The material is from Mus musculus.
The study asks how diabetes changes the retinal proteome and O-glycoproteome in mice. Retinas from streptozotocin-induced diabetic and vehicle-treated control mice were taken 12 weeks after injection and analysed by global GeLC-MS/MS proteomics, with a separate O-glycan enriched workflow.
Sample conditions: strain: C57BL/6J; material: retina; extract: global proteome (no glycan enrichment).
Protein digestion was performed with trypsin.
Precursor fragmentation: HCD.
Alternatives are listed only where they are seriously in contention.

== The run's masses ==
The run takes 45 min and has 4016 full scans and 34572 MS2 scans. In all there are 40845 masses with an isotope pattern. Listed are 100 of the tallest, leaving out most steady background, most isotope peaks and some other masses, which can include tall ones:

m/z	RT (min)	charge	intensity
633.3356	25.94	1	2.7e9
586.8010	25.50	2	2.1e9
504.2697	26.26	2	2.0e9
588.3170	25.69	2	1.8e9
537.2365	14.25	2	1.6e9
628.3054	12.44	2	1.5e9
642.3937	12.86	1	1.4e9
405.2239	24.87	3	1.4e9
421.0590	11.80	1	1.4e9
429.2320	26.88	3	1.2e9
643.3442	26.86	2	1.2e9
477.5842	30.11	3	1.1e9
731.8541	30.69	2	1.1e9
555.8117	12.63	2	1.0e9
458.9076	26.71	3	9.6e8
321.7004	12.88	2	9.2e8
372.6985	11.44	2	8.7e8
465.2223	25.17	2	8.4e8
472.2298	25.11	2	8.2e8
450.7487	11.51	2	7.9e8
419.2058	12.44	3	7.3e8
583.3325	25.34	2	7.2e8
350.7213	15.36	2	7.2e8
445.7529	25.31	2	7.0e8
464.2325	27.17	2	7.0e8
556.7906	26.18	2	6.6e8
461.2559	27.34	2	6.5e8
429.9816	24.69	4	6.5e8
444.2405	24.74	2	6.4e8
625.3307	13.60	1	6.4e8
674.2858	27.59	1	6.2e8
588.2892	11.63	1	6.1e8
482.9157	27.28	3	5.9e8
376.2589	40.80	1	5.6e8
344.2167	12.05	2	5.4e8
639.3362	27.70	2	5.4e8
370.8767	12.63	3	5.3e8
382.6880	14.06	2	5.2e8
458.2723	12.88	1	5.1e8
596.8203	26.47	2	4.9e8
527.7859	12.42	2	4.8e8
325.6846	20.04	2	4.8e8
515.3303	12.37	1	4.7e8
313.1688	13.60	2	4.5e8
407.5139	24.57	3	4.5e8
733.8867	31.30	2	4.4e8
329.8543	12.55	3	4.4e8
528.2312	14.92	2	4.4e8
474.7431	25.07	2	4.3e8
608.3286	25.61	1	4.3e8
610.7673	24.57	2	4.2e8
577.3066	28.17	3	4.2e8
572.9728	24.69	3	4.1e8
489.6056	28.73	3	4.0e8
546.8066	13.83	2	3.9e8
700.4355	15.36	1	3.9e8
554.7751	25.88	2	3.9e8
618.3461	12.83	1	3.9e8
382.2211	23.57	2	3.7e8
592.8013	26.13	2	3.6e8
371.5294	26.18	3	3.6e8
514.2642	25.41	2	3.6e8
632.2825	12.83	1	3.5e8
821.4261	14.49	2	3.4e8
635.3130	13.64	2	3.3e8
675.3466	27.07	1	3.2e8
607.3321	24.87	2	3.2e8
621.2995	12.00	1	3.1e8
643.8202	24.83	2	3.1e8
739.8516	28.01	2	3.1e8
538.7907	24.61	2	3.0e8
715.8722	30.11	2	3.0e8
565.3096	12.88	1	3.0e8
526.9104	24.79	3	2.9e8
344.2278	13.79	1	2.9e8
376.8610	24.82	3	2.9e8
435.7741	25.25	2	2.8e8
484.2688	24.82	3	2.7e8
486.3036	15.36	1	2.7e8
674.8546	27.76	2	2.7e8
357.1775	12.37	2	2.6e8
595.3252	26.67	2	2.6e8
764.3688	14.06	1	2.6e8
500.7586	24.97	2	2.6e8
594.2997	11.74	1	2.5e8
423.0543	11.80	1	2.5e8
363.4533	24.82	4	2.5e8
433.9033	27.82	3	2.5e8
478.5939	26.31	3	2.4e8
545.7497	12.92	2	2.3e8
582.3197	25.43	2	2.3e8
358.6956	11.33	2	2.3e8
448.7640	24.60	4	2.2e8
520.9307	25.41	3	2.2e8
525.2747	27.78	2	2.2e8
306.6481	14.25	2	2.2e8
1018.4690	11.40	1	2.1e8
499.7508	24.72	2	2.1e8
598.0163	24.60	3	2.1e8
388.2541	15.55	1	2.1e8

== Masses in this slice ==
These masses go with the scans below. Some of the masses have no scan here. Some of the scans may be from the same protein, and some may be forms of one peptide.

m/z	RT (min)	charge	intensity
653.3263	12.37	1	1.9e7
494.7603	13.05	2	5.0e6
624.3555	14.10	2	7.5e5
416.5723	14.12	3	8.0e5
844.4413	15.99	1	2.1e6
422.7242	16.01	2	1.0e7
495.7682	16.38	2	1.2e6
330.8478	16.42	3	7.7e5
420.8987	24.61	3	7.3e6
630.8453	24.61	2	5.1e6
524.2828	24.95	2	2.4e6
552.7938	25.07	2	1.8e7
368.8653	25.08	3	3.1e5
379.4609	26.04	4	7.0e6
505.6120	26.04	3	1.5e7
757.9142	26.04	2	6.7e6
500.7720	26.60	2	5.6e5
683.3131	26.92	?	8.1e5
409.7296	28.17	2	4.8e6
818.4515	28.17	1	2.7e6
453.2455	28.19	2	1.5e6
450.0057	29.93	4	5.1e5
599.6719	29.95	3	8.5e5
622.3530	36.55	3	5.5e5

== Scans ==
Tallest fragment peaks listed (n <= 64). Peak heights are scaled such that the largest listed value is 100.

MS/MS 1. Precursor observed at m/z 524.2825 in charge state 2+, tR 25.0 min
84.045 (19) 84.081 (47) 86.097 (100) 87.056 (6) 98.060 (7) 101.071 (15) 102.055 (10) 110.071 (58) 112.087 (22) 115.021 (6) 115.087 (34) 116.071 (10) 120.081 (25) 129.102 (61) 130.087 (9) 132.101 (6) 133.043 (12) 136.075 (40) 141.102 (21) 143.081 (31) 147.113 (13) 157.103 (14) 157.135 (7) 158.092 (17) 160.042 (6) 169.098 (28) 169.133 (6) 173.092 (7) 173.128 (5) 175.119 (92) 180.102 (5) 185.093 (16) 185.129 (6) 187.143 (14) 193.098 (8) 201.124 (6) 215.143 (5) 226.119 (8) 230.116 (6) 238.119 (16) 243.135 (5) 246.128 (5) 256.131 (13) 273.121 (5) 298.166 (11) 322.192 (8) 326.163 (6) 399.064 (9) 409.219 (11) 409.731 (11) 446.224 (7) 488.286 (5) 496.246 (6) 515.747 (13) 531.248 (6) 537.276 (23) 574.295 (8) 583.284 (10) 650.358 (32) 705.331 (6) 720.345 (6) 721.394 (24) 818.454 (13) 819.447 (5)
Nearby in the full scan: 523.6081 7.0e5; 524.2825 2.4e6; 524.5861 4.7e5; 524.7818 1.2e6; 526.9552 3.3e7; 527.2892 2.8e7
Top hit: AASPAIQSFR (99%)
From: Gamma-crystallin S (Crygs, O35486)
Peak annotations: 84.05 imm(Q-NH3); 86.10 imm(L/I); 101.07 imm(Q); 112.09 imm(R-NH3); 115.09 a2; 120.08 imm(F); 143.08 b2; 158.09 y1-NH3; 175.12 y1; 230.12 b3; 238.12 int ASP-H2O; 256.13 int ASP; 322.19 y2; 409.22 y3; 409.73 y7^2; 537.28 y4; 650.36 y5; 721.39 y6; 818.45 y7

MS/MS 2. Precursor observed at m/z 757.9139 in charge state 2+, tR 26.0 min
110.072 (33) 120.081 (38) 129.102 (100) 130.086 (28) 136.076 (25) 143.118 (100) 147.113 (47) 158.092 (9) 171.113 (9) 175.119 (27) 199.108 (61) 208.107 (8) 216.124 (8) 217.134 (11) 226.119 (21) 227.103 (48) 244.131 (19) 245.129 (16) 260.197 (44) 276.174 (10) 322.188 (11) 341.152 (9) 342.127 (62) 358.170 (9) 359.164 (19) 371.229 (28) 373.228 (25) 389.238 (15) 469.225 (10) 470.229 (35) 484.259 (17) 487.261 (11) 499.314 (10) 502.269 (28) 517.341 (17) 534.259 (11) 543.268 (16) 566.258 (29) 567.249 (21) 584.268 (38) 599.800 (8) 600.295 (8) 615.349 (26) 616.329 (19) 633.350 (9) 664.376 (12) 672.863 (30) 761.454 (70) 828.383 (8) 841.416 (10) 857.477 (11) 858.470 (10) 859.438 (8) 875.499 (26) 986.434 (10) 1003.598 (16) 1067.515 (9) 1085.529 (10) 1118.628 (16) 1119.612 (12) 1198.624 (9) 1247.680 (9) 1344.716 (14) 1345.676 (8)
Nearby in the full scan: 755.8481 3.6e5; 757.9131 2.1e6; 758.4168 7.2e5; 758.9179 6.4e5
Top hit: GIPEDKNPFKELK (99%)
From: Guanine nucleotide-binding protein G(T) subunit gamma-T1 (Gngt1, Q61012)
Peak annotations: 120.08 imm(F); 129.10 y1-H2O; 130.09 y1-NH3; 143.12 a2; 147.11 y1; 171.11 b2; 260.20 y2; 342.13 int PED; 358.17 int DKN; 371.23 y3-H2O; 389.24 y3; 470.23 int PEDK; 502.27 int PFKE; 517.34 y4; 584.27 int PEDKN; 615.35 int PFKEL; 672.86 y11^2; 761.45 y6; 857.48 y7-H2O; 858.47 y7-NH3; 875.50 y7; 1003.60 y8; 1118.63 y9; 1247.68 y10; 1344.72 y11

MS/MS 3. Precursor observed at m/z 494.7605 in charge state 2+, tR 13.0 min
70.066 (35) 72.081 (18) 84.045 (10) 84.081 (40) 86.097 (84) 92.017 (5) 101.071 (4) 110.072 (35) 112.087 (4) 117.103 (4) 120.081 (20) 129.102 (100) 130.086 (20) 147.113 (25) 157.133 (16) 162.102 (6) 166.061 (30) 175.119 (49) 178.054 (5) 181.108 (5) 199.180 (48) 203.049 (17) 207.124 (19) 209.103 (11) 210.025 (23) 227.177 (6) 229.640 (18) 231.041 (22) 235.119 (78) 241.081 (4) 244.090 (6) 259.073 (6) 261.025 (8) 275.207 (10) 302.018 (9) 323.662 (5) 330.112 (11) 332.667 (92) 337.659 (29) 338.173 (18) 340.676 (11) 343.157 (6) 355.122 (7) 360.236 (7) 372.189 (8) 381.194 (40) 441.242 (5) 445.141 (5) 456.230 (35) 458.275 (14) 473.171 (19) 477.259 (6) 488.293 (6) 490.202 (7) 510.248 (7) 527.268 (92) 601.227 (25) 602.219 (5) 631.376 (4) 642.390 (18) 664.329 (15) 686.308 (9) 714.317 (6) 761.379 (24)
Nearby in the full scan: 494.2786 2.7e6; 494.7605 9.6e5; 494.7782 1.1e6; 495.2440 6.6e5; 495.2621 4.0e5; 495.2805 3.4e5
Top hit: M[Oxidation]E[Dehydrated]VDQLKK (75%)
From: Guanine nucleotide-binding protein G(T) subunit gamma-T1 (Gngt1, Q61012), if the peptide is right
Peak annotations: 72.08 imm(V); 84.05 imm(Q-NH3); 84.08 imm(K-NH3); 86.10 imm(L/I); 101.07 imm(Q); 129.10 y1-H2O; 130.09 y1-NH3; 147.11 y1; 259.07 b2; 275.21 y2; 473.17 b4; 601.23 b5; 631.38 y5; 714.32 b6

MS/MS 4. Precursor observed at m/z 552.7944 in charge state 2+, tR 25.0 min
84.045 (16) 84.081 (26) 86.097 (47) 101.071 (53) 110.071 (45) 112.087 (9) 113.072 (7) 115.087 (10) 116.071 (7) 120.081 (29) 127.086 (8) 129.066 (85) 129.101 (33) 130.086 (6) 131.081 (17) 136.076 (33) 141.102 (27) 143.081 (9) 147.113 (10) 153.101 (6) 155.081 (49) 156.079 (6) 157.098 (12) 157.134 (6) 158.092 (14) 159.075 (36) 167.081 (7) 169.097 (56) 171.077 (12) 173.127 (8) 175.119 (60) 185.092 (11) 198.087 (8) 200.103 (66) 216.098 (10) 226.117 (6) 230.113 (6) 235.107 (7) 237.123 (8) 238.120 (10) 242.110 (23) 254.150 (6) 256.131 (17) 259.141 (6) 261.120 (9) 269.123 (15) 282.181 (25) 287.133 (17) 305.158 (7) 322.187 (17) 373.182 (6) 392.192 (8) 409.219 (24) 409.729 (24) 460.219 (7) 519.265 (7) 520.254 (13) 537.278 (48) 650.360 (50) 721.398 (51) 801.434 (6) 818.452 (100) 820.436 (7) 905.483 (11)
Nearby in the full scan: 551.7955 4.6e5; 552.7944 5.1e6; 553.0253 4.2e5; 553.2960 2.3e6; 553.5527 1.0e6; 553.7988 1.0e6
Compared with scan 1, this peptide measures about 57.02 Da heavier. Shared peaks include that scan's y1, y2, y3, y4, y5, y6, y7 and y7^2. Shifted by that mass: that scan's b2 to 200.10 (b3 here), b3 to 287.13 (b4 here).
Top hit: GAASPAIQSFR (99%)
From: Gamma-crystallin S (Crygs, O35486)
Peak annotations: 84.05 imm(Q-NH3); 86.10 imm(L/I); 101.07 a2; 112.09 imm(R-NH3); 115.09 int AA-CO; 120.08 imm(F); 129.07 b2; 131.08 int AS-CO; 141.10 int PA-CO; 143.08 int AA; 157.10 int SP-CO; 158.09 y1-NH3; 159.08 int AS; 167.08 int SP-H2O; 169.10 int PA; 175.12 y1; 185.09 int SP; 198.09 int QS-H2O; 200.10 b3; 216.10 int QS; 230.11 int AAS; 235.11 int SF; 238.12 int ASP-H2O; 256.13 int ASP; 259.14 a4; 269.12 b4-H2O; 282.18 int PAI; 287.13 b4; 305.16 y2-NH3; 322.19 y2; 392.19 y3-NH3; 409.22 y3; 409.73 y7^2; 519.27 y4-H2O; 520.25 y4-NH3; 537.28 y4; 650.36 y5; 721.40 y6; 818.45 y7; 905.48 y8

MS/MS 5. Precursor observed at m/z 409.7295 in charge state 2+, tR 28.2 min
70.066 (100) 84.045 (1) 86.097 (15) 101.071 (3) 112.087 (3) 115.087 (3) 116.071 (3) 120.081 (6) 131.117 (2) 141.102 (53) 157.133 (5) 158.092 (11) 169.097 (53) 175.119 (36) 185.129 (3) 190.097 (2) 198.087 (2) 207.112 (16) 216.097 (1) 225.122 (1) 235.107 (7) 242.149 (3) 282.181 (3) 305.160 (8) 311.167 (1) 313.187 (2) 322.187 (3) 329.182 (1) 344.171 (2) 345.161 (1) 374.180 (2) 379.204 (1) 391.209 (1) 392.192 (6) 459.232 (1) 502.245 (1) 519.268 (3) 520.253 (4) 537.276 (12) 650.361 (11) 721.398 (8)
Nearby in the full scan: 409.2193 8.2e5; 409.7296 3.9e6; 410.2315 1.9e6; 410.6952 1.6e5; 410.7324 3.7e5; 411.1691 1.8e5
Against scan 1, the neutral mass is about 229.11 Da lighter. The peaks in common include scan 1's y1, y2, y4, y5 and y6.
Top hit: PAIQSFR (98%)
From: Gamma-crystallin S (Crygs, O35486)
Peak annotations: 70.07 imm(P); 84.05 imm(Q-NH3); 86.10 imm(L/I); 101.07 imm(Q); 112.09 imm(R-NH3); 120.08 imm(F); 141.10 a2; 157.13 int AI-CO; 158.09 y1-NH3; 169.10 b2; 175.12 y1; 185.13 int AI; 198.09 int QS-H2O; 207.11 int SF-CO; 216.10 int QS; 235.11 int SF; 242.15 int IQ; 282.18 b3; 305.16 y2-NH3; 313.19 int AIQ; 322.19 y2; 329.18 int IQS; 391.21 y3-H2O; 392.19 y3-NH3; 519.27 y4-H2O; 520.25 y4-NH3; 537.28 y4; 650.36 y5; 721.40 y6

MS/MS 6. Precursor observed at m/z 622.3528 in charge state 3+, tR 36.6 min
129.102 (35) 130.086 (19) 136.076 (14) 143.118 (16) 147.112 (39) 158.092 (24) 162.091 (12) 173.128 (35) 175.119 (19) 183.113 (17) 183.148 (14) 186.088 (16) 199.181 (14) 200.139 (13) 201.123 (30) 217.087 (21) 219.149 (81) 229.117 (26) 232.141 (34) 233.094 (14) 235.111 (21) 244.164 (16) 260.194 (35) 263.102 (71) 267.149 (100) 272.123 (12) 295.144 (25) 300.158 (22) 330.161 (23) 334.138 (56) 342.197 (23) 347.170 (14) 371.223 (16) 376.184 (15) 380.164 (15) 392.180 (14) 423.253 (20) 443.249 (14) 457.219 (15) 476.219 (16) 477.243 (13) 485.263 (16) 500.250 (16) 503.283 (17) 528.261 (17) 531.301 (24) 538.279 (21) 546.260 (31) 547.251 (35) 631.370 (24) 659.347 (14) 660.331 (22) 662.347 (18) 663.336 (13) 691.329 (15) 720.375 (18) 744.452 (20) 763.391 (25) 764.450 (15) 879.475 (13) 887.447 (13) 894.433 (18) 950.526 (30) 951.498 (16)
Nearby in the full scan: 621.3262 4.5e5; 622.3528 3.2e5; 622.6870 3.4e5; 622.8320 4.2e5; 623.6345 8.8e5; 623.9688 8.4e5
Top hit: no peptide assigned

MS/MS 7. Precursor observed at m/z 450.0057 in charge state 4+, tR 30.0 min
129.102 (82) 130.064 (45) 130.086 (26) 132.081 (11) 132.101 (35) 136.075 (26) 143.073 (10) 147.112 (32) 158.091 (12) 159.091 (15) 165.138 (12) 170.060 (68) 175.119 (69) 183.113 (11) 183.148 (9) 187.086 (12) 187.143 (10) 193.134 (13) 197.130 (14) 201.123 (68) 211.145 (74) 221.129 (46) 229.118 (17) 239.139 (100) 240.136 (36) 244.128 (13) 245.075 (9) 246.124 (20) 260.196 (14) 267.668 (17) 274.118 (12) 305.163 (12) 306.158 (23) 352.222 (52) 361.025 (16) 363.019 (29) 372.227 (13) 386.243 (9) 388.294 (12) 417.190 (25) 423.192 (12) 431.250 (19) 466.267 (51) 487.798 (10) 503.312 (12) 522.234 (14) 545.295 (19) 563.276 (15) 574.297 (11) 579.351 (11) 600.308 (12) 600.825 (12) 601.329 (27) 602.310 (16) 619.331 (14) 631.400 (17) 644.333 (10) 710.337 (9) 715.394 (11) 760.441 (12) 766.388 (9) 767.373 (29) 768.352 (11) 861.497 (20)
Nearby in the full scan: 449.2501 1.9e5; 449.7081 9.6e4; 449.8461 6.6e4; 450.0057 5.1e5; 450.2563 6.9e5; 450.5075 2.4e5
Top hit: [Acetyl]-PVINIEDLTEKDKLK (99%)
From: Guanine nucleotide-binding protein G(T) subunit gamma-T1 (Gngt1, Q61012)
Peak annotations: 129.10 y1-H2O; 130.09 y1-NH3; 147.11 y1; 211.15 y5^3; 221.13 b2-H2O; 239.14 b2; 260.20 y2; 352.22 b3; 388.29 y3; 431.25 y7^2; 466.27 b4; 487.80 y8^2; 503.31 y4; 579.35 b5; 600.83 y10-H2O^2; 601.33 y10-NH3^2; 760.44 y6; 861.50 y7

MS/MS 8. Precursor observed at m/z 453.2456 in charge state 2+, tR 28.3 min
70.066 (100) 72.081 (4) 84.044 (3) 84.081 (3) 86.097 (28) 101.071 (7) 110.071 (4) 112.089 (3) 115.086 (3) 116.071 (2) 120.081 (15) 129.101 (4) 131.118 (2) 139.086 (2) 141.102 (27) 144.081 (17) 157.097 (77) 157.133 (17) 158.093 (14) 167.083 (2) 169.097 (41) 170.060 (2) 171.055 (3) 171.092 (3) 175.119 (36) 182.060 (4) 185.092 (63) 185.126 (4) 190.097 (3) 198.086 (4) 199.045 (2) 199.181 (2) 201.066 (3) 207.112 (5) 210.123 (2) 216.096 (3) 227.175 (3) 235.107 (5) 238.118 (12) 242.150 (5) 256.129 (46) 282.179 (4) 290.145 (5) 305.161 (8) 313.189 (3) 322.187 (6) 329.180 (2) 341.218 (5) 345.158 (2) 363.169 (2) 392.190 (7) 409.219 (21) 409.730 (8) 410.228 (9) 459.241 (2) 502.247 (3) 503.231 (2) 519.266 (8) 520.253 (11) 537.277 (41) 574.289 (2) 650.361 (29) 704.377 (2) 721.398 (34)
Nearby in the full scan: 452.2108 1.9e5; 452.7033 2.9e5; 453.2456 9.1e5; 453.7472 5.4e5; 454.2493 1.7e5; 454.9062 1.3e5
Compared with scan 5, this peptide measures about 87.03 Da heavier. The two peak together, so the shorter may have broken off the longer in the ion source. Recurring here: scan 5's y1, y2, y4, y5 and y6. Moved by the same mass: scan 5's b2 to 256.13 (b3 here).
Top hit: SPAIQSFR (99%)
From: Gamma-crystallin S (Crygs, O35486)
Peak annotations: 70.07 imm(P); 84.04 imm(Q-NH3); 86.10 imm(L/I); 101.07 imm(Q); 120.08 imm(F); 141.10 int PA-CO; 157.10 a2; 157.13 int AI-CO; 158.09 y1-NH3; 167.08 b2-H2O; 169.10 int PA; 175.12 y1; 185.09 b2; 185.13 int AI; 198.09 int QS-H2O; 207.11 int SF-CO; 216.10 int QS; 235.11 int SF; 238.12 b3-H2O; 242.15 int IQ; 256.13 b3; 282.18 int PAI; 305.16 y2-NH3; 313.19 int AIQ; 322.19 y2; 329.18 int IQS; 392.19 y3-NH3; 409.22 y3; 409.73 y7^2; 519.27 y4-H2O; 520.25 y4-NH3; 537.28 y4; 650.36 y5; 704.38 y6-NH3; 721.40 y6

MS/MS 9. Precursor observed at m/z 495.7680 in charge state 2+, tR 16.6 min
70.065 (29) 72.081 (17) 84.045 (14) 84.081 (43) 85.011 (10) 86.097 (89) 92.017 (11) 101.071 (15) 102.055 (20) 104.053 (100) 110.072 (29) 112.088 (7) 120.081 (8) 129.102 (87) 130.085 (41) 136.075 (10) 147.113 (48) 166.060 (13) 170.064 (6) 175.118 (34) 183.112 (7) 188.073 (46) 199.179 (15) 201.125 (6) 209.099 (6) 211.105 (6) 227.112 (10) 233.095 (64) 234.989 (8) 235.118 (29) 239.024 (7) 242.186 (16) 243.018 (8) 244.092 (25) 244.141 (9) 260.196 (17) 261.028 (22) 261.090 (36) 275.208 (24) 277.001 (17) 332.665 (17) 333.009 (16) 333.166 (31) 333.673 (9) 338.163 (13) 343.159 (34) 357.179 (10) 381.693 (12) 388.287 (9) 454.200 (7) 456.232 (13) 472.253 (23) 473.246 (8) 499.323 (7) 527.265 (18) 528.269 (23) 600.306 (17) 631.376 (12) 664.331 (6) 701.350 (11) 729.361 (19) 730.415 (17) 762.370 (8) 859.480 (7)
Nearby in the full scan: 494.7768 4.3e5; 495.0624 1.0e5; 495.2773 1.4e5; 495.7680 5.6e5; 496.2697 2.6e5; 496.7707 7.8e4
Top hit: MEVDQLKK (99%)
From: Guanine nucleotide-binding protein G(T) subunit gamma-T1 (Gngt1, Q61012)
Peak annotations: 72.08 imm(V); 84.05 imm(E-H2O); 84.08 imm(K-NH3); 86.10 imm(L/I); 101.07 imm(Q); 102.06 imm(E); 104.05 imm(M); 129.10 y1-H2O; 130.09 y1-NH3; 147.11 y1; 233.10 a2; 261.09 b2; 275.21 y2; 343.16 int VDQ; 357.18 int DQL; 388.29 y3; 499.32 y4-NH3; 631.38 y5; 859.48 y7

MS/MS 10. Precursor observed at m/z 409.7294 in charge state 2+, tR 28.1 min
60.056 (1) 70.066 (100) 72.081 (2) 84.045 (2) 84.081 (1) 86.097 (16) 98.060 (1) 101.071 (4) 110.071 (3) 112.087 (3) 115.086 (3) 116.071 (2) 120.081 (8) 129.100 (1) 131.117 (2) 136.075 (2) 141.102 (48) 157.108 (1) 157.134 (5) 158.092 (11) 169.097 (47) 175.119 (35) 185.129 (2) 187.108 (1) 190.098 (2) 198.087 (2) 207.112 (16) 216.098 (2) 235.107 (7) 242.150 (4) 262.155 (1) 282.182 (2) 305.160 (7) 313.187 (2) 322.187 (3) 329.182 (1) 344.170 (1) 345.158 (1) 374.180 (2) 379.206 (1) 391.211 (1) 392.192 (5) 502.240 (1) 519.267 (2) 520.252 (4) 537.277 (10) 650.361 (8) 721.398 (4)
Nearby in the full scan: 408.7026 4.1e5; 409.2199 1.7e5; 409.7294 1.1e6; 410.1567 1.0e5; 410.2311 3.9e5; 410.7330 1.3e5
The same precursor as scan 5 and at about the same time. The peaks in common include scan 5's b2, b3, y1, y2, y4, y5 and y6.
Top hit: PAIQSFR (98%)
From: Gamma-crystallin S (Crygs, O35486)
Peak annotations: 70.07 imm(P); 84.05 imm(Q-NH3); 86.10 imm(L/I); 101.07 imm(Q); 112.09 imm(R-NH3); 120.08 imm(F); 141.10 a2; 157.11 y1-H2O; 157.13 int AI-CO; 158.09 y1-NH3; 169.10 b2; 175.12 y1; 185.13 int AI; 198.09 int QS-H2O; 207.11 int SF-CO; 216.10 int QS; 235.11 int SF; 242.15 int IQ; 282.18 b3; 305.16 y2-NH3; 313.19 int AIQ; 322.19 y2; 329.18 int IQS; 391.21 y3-H2O; 392.19 y3-NH3; 519.27 y4-H2O; 520.25 y4-NH3; 537.28 y4; 650.36 y5; 721.40 y6

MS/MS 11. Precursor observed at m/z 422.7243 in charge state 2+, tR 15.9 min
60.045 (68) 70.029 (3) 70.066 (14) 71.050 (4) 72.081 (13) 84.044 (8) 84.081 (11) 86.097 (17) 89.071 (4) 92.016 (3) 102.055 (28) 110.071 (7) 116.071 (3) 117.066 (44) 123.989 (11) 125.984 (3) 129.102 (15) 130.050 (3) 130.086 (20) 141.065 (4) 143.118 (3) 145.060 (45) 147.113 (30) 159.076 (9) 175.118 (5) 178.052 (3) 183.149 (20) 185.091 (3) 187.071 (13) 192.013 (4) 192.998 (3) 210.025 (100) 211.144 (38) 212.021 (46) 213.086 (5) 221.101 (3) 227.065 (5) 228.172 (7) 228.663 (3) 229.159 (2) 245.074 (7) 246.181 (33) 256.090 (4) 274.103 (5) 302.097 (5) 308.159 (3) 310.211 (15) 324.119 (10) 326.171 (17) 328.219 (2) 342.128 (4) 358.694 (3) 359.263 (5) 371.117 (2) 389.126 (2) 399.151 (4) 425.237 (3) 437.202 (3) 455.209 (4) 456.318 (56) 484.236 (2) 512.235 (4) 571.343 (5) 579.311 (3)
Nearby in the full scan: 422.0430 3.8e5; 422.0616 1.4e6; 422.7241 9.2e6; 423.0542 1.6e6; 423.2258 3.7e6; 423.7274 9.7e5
Top hit: SGEDPLVK (99%)
From: Guanine nucleotide-binding protein G(T) subunit gamma-T1 (Gngt1, Q61012) (or a close relative)
Peak annotations: 60.05 a1; 70.07 imm(P); 72.08 imm(V); 84.04 imm(E-H2O); 84.08 imm(K-NH3); 86.10 imm(L/I); 102.06 imm(E); 117.07 a2; 129.10 y1-H2O; 130.09 y1-NH3; 145.06 b2; 147.11 y1; 159.08 int GE-CO; 183.15 int PL-CO; 185.09 int DP-CO; 187.07 int GE; 211.14 int PL; 213.09 int DP; 228.17 y2-H2O; 228.66 y4^2; 246.18 y2; 256.09 b3-H2O; 274.10 b3; 302.10 int GED; 310.21 int PLV; 324.12 int EDP-H2O; 326.17 int DPL; 342.13 int EDP; 359.26 y3; 371.12 b4-H2O; 389.13 b4; 399.15 int GEDP; 425.24 int DPLV; 455.21 int EDPL; 456.32 y4; 571.34 y5

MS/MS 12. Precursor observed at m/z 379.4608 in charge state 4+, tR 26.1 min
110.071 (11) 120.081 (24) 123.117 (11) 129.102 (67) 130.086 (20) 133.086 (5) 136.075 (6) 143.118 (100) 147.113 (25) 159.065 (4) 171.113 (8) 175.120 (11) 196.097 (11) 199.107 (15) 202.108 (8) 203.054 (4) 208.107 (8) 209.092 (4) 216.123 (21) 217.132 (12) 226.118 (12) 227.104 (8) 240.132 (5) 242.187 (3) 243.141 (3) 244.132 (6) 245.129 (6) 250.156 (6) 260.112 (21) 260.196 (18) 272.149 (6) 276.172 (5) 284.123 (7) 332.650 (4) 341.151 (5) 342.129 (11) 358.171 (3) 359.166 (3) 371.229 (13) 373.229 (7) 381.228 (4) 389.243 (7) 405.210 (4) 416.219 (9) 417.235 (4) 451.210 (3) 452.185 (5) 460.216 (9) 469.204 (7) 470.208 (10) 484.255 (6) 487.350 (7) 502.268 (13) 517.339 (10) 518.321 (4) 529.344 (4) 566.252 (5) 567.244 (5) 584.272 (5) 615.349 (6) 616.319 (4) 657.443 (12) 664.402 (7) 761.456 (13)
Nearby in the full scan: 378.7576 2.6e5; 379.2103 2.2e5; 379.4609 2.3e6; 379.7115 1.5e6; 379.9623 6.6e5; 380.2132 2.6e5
The same neutral mass as scan 2, at another charge and at about the same time. The peaks in common include that scan's b2, y1, y2, y3, y4 and y6.
Top hit: GIPEDKNPFKELK (99%)
From: Guanine nucleotide-binding protein G(T) subunit gamma-T1 (Gngt1, Q61012)
Peak annotations: 120.08 imm(F); 129.10 y1-H2O; 130.09 y1-NH3; 143.12 a2; 147.11 y1; 171.11 b2; 242.19 y2-H2O; 250.16 b3-H2O; 260.20 y2; 342.13 int PED; 358.17 int DKN; 371.23 y3-H2O; 381.23 y6^2; 389.24 y3; 405.21 int FKE; 502.27 int PFKE; 517.34 y4; 615.35 int PFKEL; 664.40 y5; 761.46 y6

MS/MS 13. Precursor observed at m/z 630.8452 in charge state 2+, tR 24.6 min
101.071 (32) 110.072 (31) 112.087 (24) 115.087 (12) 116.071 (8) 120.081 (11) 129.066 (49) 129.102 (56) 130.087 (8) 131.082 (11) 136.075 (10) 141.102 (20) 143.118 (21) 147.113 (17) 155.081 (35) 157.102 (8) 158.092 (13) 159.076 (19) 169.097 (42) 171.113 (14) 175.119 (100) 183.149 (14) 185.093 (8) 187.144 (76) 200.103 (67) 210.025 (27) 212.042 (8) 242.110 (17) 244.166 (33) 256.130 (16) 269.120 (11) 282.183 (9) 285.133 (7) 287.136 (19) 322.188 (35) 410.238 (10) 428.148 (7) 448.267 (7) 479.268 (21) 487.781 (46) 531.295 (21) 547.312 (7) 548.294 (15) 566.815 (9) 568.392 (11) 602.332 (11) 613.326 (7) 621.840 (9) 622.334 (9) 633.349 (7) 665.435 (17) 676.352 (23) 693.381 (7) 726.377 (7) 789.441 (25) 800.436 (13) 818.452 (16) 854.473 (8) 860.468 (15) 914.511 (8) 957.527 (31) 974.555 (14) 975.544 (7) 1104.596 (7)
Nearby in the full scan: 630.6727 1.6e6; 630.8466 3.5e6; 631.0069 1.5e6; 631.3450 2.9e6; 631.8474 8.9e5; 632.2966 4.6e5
Relative to scan 4, the neutral mass is about 156.10 Da heavier. Recurring here: that scan's b2, b3, b4 and y1. Moved by the same mass, divided by the ion's charge: that scan's y4 to 693.38 (y5 here), y7 to 974.56 (y8 here), y7^2 to 487.78 (y8^2 here).
Top hit: GAASPAIQSFRR (99%)
From: Gamma-crystallin S (Crygs, O35486)
Peak annotations: 101.07 a2; 112.09 imm(R-NH3); 120.08 imm(F); 129.07 b2; 131.08 int AS-CO; 141.10 int PA-CO; 158.09 y1-NH3; 159.08 int AS; 169.10 int PA; 175.12 y1; 185.09 int SP; 200.10 b3; 256.13 int ASP; 282.18 int PAI; 287.14 b4; 410.24 int PAIQ; 479.27 y8-NH3^2; 487.78 y8^2; 531.30 y9^2; 547.31 y4-H2O; 548.29 y4-NH3; 566.82 y10^2; 602.33 y11^2; 621.84 precursor-H2O^2; 622.33 precursor-NH3^2; 676.35 y5-NH3; 693.38 y5; 789.44 y6-NH3; 860.47 y7-NH3; 957.53 y8-NH3; 974.56 y8

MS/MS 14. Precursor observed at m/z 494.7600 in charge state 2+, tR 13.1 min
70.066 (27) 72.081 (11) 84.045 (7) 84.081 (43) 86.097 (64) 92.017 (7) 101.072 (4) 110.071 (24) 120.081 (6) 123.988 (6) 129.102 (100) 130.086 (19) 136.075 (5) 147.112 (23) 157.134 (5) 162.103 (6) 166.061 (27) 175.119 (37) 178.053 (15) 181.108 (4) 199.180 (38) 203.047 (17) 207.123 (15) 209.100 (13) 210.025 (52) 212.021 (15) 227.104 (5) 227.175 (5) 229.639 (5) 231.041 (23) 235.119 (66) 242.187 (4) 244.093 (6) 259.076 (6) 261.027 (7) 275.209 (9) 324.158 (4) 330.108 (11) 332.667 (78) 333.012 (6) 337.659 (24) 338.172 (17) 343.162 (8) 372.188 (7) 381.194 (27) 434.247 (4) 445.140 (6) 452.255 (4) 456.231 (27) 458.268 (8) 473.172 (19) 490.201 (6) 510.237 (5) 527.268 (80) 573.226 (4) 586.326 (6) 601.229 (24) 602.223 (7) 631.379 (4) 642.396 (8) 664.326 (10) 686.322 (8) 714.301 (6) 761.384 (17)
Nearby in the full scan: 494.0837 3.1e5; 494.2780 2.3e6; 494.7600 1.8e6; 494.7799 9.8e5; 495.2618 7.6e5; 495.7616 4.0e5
Compared with scan 9, the neutral mass is about 2.02 Da lighter. The peaks in common include scan 9's y1, y2 and y5. Shifted by that mass: that scan's b2 to 259.08.
Top hit: M[Oxidation]E[Dehydrated]VDQLKK (75%)
From: Guanine nucleotide-binding protein G(T) subunit gamma-T1 (Gngt1, Q61012), if the peptide is right
Peak annotations: 72.08 imm(V); 84.05 imm(Q-NH3); 84.08 imm(K-NH3); 86.10 imm(L/I); 101.07 imm(Q); 129.10 y1-H2O; 130.09 y1-NH3; 147.11 y1; 259.08 b2; 275.21 y2; 473.17 b4; 601.23 b5; 631.38 y5

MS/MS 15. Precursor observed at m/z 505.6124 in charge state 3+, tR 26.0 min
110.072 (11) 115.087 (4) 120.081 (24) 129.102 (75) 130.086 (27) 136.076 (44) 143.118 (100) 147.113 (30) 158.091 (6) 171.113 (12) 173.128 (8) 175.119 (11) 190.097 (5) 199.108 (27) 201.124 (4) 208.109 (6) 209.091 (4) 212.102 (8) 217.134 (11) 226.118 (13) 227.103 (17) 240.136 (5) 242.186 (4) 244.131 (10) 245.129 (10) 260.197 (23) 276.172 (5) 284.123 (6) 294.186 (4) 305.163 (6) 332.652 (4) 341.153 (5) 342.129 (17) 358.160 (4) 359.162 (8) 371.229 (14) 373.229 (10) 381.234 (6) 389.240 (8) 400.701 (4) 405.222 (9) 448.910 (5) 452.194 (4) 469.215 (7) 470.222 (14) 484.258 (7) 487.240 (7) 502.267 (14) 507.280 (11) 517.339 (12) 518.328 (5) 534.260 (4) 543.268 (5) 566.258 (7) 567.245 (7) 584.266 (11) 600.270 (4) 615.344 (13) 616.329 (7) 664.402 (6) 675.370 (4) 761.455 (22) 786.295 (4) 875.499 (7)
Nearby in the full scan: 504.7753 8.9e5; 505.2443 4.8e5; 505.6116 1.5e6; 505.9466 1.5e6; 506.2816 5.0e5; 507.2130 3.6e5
The same neutral mass as scan 12, at another charge and at about the same time. The peaks in common include that scan's b2, y1, y2, y3, y4, y5, y6 and y6^2.
Top hit: GIPEDKNPFKELK (99%)
From: Guanine nucleotide-binding protein G(T) subunit gamma-T1 (Gngt1, Q61012)
Peak annotations: 120.08 imm(F); 129.10 y1-H2O; 130.09 y1-NH3; 143.12 a2; 147.11 y1; 171.11 b2; 242.19 y2-H2O; 260.20 y2; 342.13 int PED; 371.23 y3-H2O; 381.23 y6^2; 389.24 y3; 448.91 y11^3; 470.22 int PEDK; 502.27 int PFKE; 517.34 y4; 584.27 int PEDKN; 664.40 y5; 761.46 y6; 875.50 y7

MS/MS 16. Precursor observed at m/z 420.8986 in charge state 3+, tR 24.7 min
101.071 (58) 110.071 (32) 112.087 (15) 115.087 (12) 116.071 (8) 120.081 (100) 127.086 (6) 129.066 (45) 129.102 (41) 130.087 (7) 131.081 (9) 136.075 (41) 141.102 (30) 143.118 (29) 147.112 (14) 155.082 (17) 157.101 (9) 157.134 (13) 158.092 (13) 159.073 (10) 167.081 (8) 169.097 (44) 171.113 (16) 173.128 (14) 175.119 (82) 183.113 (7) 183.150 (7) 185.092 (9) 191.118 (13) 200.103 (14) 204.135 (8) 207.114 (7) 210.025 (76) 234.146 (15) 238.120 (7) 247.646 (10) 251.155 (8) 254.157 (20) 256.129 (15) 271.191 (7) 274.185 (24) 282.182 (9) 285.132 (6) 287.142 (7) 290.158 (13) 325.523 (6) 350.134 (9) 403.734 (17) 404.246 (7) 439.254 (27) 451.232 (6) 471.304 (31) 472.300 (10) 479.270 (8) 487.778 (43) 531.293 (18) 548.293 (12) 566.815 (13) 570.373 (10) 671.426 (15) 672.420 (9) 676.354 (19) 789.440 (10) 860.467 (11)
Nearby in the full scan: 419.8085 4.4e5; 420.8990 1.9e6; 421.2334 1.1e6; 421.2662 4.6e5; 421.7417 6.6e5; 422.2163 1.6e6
Same neutral mass as scan 13, in a different charge state and at about the same time. Recurring here: that scan's b2, b3, y1, y8^2, y9^2 and y10^2.
Top hit: GAASPAIQSFRR (99%)
From: Gamma-crystallin S (Crygs, O35486)
Peak annotations: 101.07 a2; 112.09 imm(R-NH3); 120.08 imm(F); 129.07 b2; 158.09 y1-NH3; 175.12 y1; 200.10 b3; 238.12 int ASP-H2O; 256.13 int ASP; 282.18 int PAI; 403.73 y6^2; 439.25 y7^2; 479.27 y8-NH3^2; 487.78 y8^2; 531.29 y9^2; 548.29 y4-NH3; 566.82 y10^2; 676.35 y5-NH3; 789.44 y6-NH3; 860.47 y7-NH3

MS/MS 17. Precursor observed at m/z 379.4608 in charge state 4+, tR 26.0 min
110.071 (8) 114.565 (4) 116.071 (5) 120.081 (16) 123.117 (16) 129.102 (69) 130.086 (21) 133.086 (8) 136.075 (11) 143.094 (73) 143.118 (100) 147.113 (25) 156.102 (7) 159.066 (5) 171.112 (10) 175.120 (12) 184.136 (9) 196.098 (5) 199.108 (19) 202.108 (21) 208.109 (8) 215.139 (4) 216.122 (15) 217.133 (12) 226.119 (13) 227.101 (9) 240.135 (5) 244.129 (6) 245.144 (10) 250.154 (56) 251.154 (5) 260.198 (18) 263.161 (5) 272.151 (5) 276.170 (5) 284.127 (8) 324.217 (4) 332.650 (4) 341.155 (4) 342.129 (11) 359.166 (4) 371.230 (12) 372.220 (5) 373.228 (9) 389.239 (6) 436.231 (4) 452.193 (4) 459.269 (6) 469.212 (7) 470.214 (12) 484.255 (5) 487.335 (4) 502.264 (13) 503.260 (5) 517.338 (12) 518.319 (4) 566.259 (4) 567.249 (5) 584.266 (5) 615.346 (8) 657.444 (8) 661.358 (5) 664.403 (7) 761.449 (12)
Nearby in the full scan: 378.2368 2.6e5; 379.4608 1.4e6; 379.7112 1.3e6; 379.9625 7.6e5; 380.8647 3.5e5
Same precursor as scan 12 and at about the same time. The peaks in common include that scan's b2, y1, y2, y3, y4, y5 and y6.
Top hit: GIPEDKNPFKELK (99%)
From: Guanine nucleotide-binding protein G(T) subunit gamma-T1 (Gngt1, Q61012)
Peak annotations: 120.08 imm(F); 129.10 y1-H2O; 130.09 y1-NH3; 143.12 a2; 147.11 y1; 171.11 b2; 250.15 b3-H2O; 260.20 y2; 342.13 int PED; 371.23 y3-H2O; 372.22 y3-NH3; 389.24 y3; 502.26 int PFKE; 517.34 y4; 584.27 int PEDKN; 615.35 int PFKEL; 664.40 y5; 761.45 y6

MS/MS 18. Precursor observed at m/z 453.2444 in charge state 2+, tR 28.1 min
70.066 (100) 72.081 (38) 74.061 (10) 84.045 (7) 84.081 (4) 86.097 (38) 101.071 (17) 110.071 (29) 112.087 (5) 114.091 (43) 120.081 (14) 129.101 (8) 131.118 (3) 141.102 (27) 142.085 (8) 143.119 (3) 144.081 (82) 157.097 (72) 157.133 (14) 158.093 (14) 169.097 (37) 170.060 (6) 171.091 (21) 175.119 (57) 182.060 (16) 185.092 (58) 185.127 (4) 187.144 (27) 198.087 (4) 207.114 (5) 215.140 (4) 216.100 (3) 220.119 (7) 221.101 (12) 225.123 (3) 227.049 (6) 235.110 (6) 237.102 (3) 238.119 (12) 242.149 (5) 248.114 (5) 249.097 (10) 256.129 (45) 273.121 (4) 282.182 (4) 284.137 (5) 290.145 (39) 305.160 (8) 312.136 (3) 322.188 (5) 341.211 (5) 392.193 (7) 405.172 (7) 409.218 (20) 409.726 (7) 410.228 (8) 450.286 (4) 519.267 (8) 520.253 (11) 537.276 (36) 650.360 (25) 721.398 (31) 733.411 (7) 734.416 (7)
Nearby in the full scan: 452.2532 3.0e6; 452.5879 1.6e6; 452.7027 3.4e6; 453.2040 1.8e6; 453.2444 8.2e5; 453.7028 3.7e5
Same precursor as scan 8 and at about the same time. The peaks in common include scan 8's b3, y1, y2, y3, y4, y5, y6 and y7^2.
Top hit: SPAIQSFR (99%)
From: Gamma-crystallin S (Crygs, O35486)
Peak annotations: 70.07 imm(P); 84.05 imm(Q-NH3); 86.10 imm(L/I); 101.07 imm(Q); 112.09 imm(R-NH3); 120.08 imm(F); 141.10 int PA-CO; 157.10 a2; 157.13 int AI-CO; 158.09 y1-NH3; 169.10 int PA; 175.12 y1; 185.09 b2; 185.13 int AI; 238.12 b3-H2O; 242.15 int IQ; 256.13 b3; 282.18 int PAI; 305.16 y2-NH3; 322.19 y2; 392.19 y3-NH3; 409.22 y3; 409.73 y7^2; 519.27 y4-H2O; 520.25 y4-NH3; 537.28 y4; 650.36 y5; 721.40 y6

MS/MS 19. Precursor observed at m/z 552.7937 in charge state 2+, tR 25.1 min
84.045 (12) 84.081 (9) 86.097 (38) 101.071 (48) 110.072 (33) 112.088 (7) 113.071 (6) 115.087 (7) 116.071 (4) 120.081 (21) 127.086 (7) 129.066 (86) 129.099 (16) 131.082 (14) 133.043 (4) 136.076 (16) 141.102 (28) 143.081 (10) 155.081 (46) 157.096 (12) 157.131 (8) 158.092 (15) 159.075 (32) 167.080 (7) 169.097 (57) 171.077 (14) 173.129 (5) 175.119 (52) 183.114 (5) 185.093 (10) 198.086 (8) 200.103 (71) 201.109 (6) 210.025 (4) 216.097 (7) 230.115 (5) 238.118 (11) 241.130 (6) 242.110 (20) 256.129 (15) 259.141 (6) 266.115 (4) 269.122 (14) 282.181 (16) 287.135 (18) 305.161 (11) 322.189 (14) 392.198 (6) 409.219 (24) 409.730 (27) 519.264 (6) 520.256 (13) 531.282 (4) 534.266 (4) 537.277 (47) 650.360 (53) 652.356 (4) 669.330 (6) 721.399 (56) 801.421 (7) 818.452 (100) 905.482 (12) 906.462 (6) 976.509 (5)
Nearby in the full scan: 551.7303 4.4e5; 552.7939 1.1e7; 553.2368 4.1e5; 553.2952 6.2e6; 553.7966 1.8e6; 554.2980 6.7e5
Same precursor as scan 4 and at about the same time. Recurring here: scan 4's y2, y3, y4, y5, y6, y7, y7^2 and y8.
Top hit: GAASPAIQSFR (99%)
From: Gamma-crystallin S (Crygs, O35486)
Peak annotations: 84.05 imm(Q-NH3); 86.10 imm(L/I); 101.07 a2; 112.09 imm(R-NH3); 115.09 int AA-CO; 120.08 imm(F); 129.07 b2; 131.08 int AS-CO; 141.10 int PA-CO; 143.08 int AA; 157.10 int SP-CO; 158.09 y1-NH3; 159.08 int AS; 167.08 int SP-H2O; 169.10 int PA; 175.12 y1; 185.09 int SP; 198.09 int QS-H2O; 200.10 b3; 216.10 int QS; 230.12 int AAS; 238.12 int ASP-H2O; 256.13 int ASP; 259.14 a4; 269.12 b4-H2O; 282.18 int PAI; 287.14 b4; 305.16 y2-NH3; 322.19 y2; 409.22 y3; 409.73 y7^2; 519.26 y4-H2O; 520.26 y4-NH3; 537.28 y4; 650.36 y5; 721.40 y6; 801.42 y7-NH3; 818.45 y7; 905.48 y8

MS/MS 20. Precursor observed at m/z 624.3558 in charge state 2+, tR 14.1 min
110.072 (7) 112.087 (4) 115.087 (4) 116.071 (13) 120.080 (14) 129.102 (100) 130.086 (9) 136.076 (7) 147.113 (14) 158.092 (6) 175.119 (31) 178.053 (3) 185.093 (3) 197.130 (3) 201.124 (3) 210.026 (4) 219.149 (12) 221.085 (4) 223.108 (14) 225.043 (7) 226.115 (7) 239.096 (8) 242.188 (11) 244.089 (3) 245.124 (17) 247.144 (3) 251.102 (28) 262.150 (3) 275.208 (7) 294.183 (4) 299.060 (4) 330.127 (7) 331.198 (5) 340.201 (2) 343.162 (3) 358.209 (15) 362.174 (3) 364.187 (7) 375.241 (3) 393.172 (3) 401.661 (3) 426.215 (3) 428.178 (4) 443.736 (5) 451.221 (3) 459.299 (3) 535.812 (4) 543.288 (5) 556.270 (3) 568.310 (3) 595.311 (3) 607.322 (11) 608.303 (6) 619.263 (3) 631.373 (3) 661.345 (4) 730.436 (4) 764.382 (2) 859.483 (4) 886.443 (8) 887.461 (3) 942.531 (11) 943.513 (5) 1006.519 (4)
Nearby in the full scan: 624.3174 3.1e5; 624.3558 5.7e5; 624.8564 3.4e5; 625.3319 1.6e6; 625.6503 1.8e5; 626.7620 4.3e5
Against scan 9, the neutral mass is about 257.18 Da heavier. Recurring here: that scan's y1, y2, y5 and y7.
Top hit: LKM[Oxidation]EVDQLKK (90%)
From: Guanine nucleotide-binding protein G(T) subunit gamma-T1 (Gngt1, Q61012)
Peak annotations: 129.10 y1-H2O; 130.09 y1-NH3; 147.11 y1; 242.19 b2; 275.21 y2; 631.37 y5; 730.44 y6; 859.48 y7; 1006.52 y8

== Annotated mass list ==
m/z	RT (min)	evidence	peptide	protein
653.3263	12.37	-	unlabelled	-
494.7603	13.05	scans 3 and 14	M[Oxidation]E[Dehydrated]VDQLKK (uncertain)	Gngt1, if the peptide is right
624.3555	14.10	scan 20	LKM[Oxidation]EVDQLKK	Gngt1
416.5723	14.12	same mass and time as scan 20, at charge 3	LKM[Oxidation]EVDQLKK	Gngt1
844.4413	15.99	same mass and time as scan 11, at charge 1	SGEDPLVK	Gngt1 (or a close relative)
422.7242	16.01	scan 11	SGEDPLVK	Gngt1 (or a close relative)
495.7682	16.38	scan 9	MEVDQLKK	Gngt1
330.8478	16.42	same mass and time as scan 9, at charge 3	MEVDQLKK	Gngt1
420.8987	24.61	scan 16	GAASPAIQSFRR	Crygs
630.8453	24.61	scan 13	GAASPAIQSFRR	Crygs
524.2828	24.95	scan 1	AASPAIQSFR	Crygs
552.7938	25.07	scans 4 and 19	GAASPAIQSFR	Crygs
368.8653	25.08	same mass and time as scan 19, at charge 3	GAASPAIQSFR	Crygs
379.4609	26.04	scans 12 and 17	GIPEDKNPFKELK	Gngt1
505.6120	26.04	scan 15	GIPEDKNPFKELK	Gngt1
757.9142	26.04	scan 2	GIPEDKNPFKELK	Gngt1
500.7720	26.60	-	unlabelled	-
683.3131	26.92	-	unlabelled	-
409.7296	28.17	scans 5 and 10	PAIQSFR	Crygs
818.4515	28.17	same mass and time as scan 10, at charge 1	PAIQSFR	Crygs
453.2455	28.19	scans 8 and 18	SPAIQSFR	Crygs
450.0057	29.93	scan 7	[Acetyl]-PVINIEDLTEKDKLK	Gngt1
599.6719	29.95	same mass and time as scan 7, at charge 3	[Acetyl]-PVINIEDLTEKDKLK	Gngt1
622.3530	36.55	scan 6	unlabelled	-

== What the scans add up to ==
- Scans 1, 4, 5, 8, 10, 13, 16, 18 and 19: 5 peptides of Gamma-crystallin S (Crygs, O35486). These scans cover residues 164-175 of its 178 residues.
- Scans 2, 7, 9, 11, 12, 15, 17 and 20: 5 peptides of Guanine nucleotide-binding protein G(T) subunit gamma-T1 (Gngt1, Q61012). These scans cover residues 2-24 and 48-68 of its 74 residues. 1 of the peptides could also come from a close relative. Scans 3 and 14 may belong here too.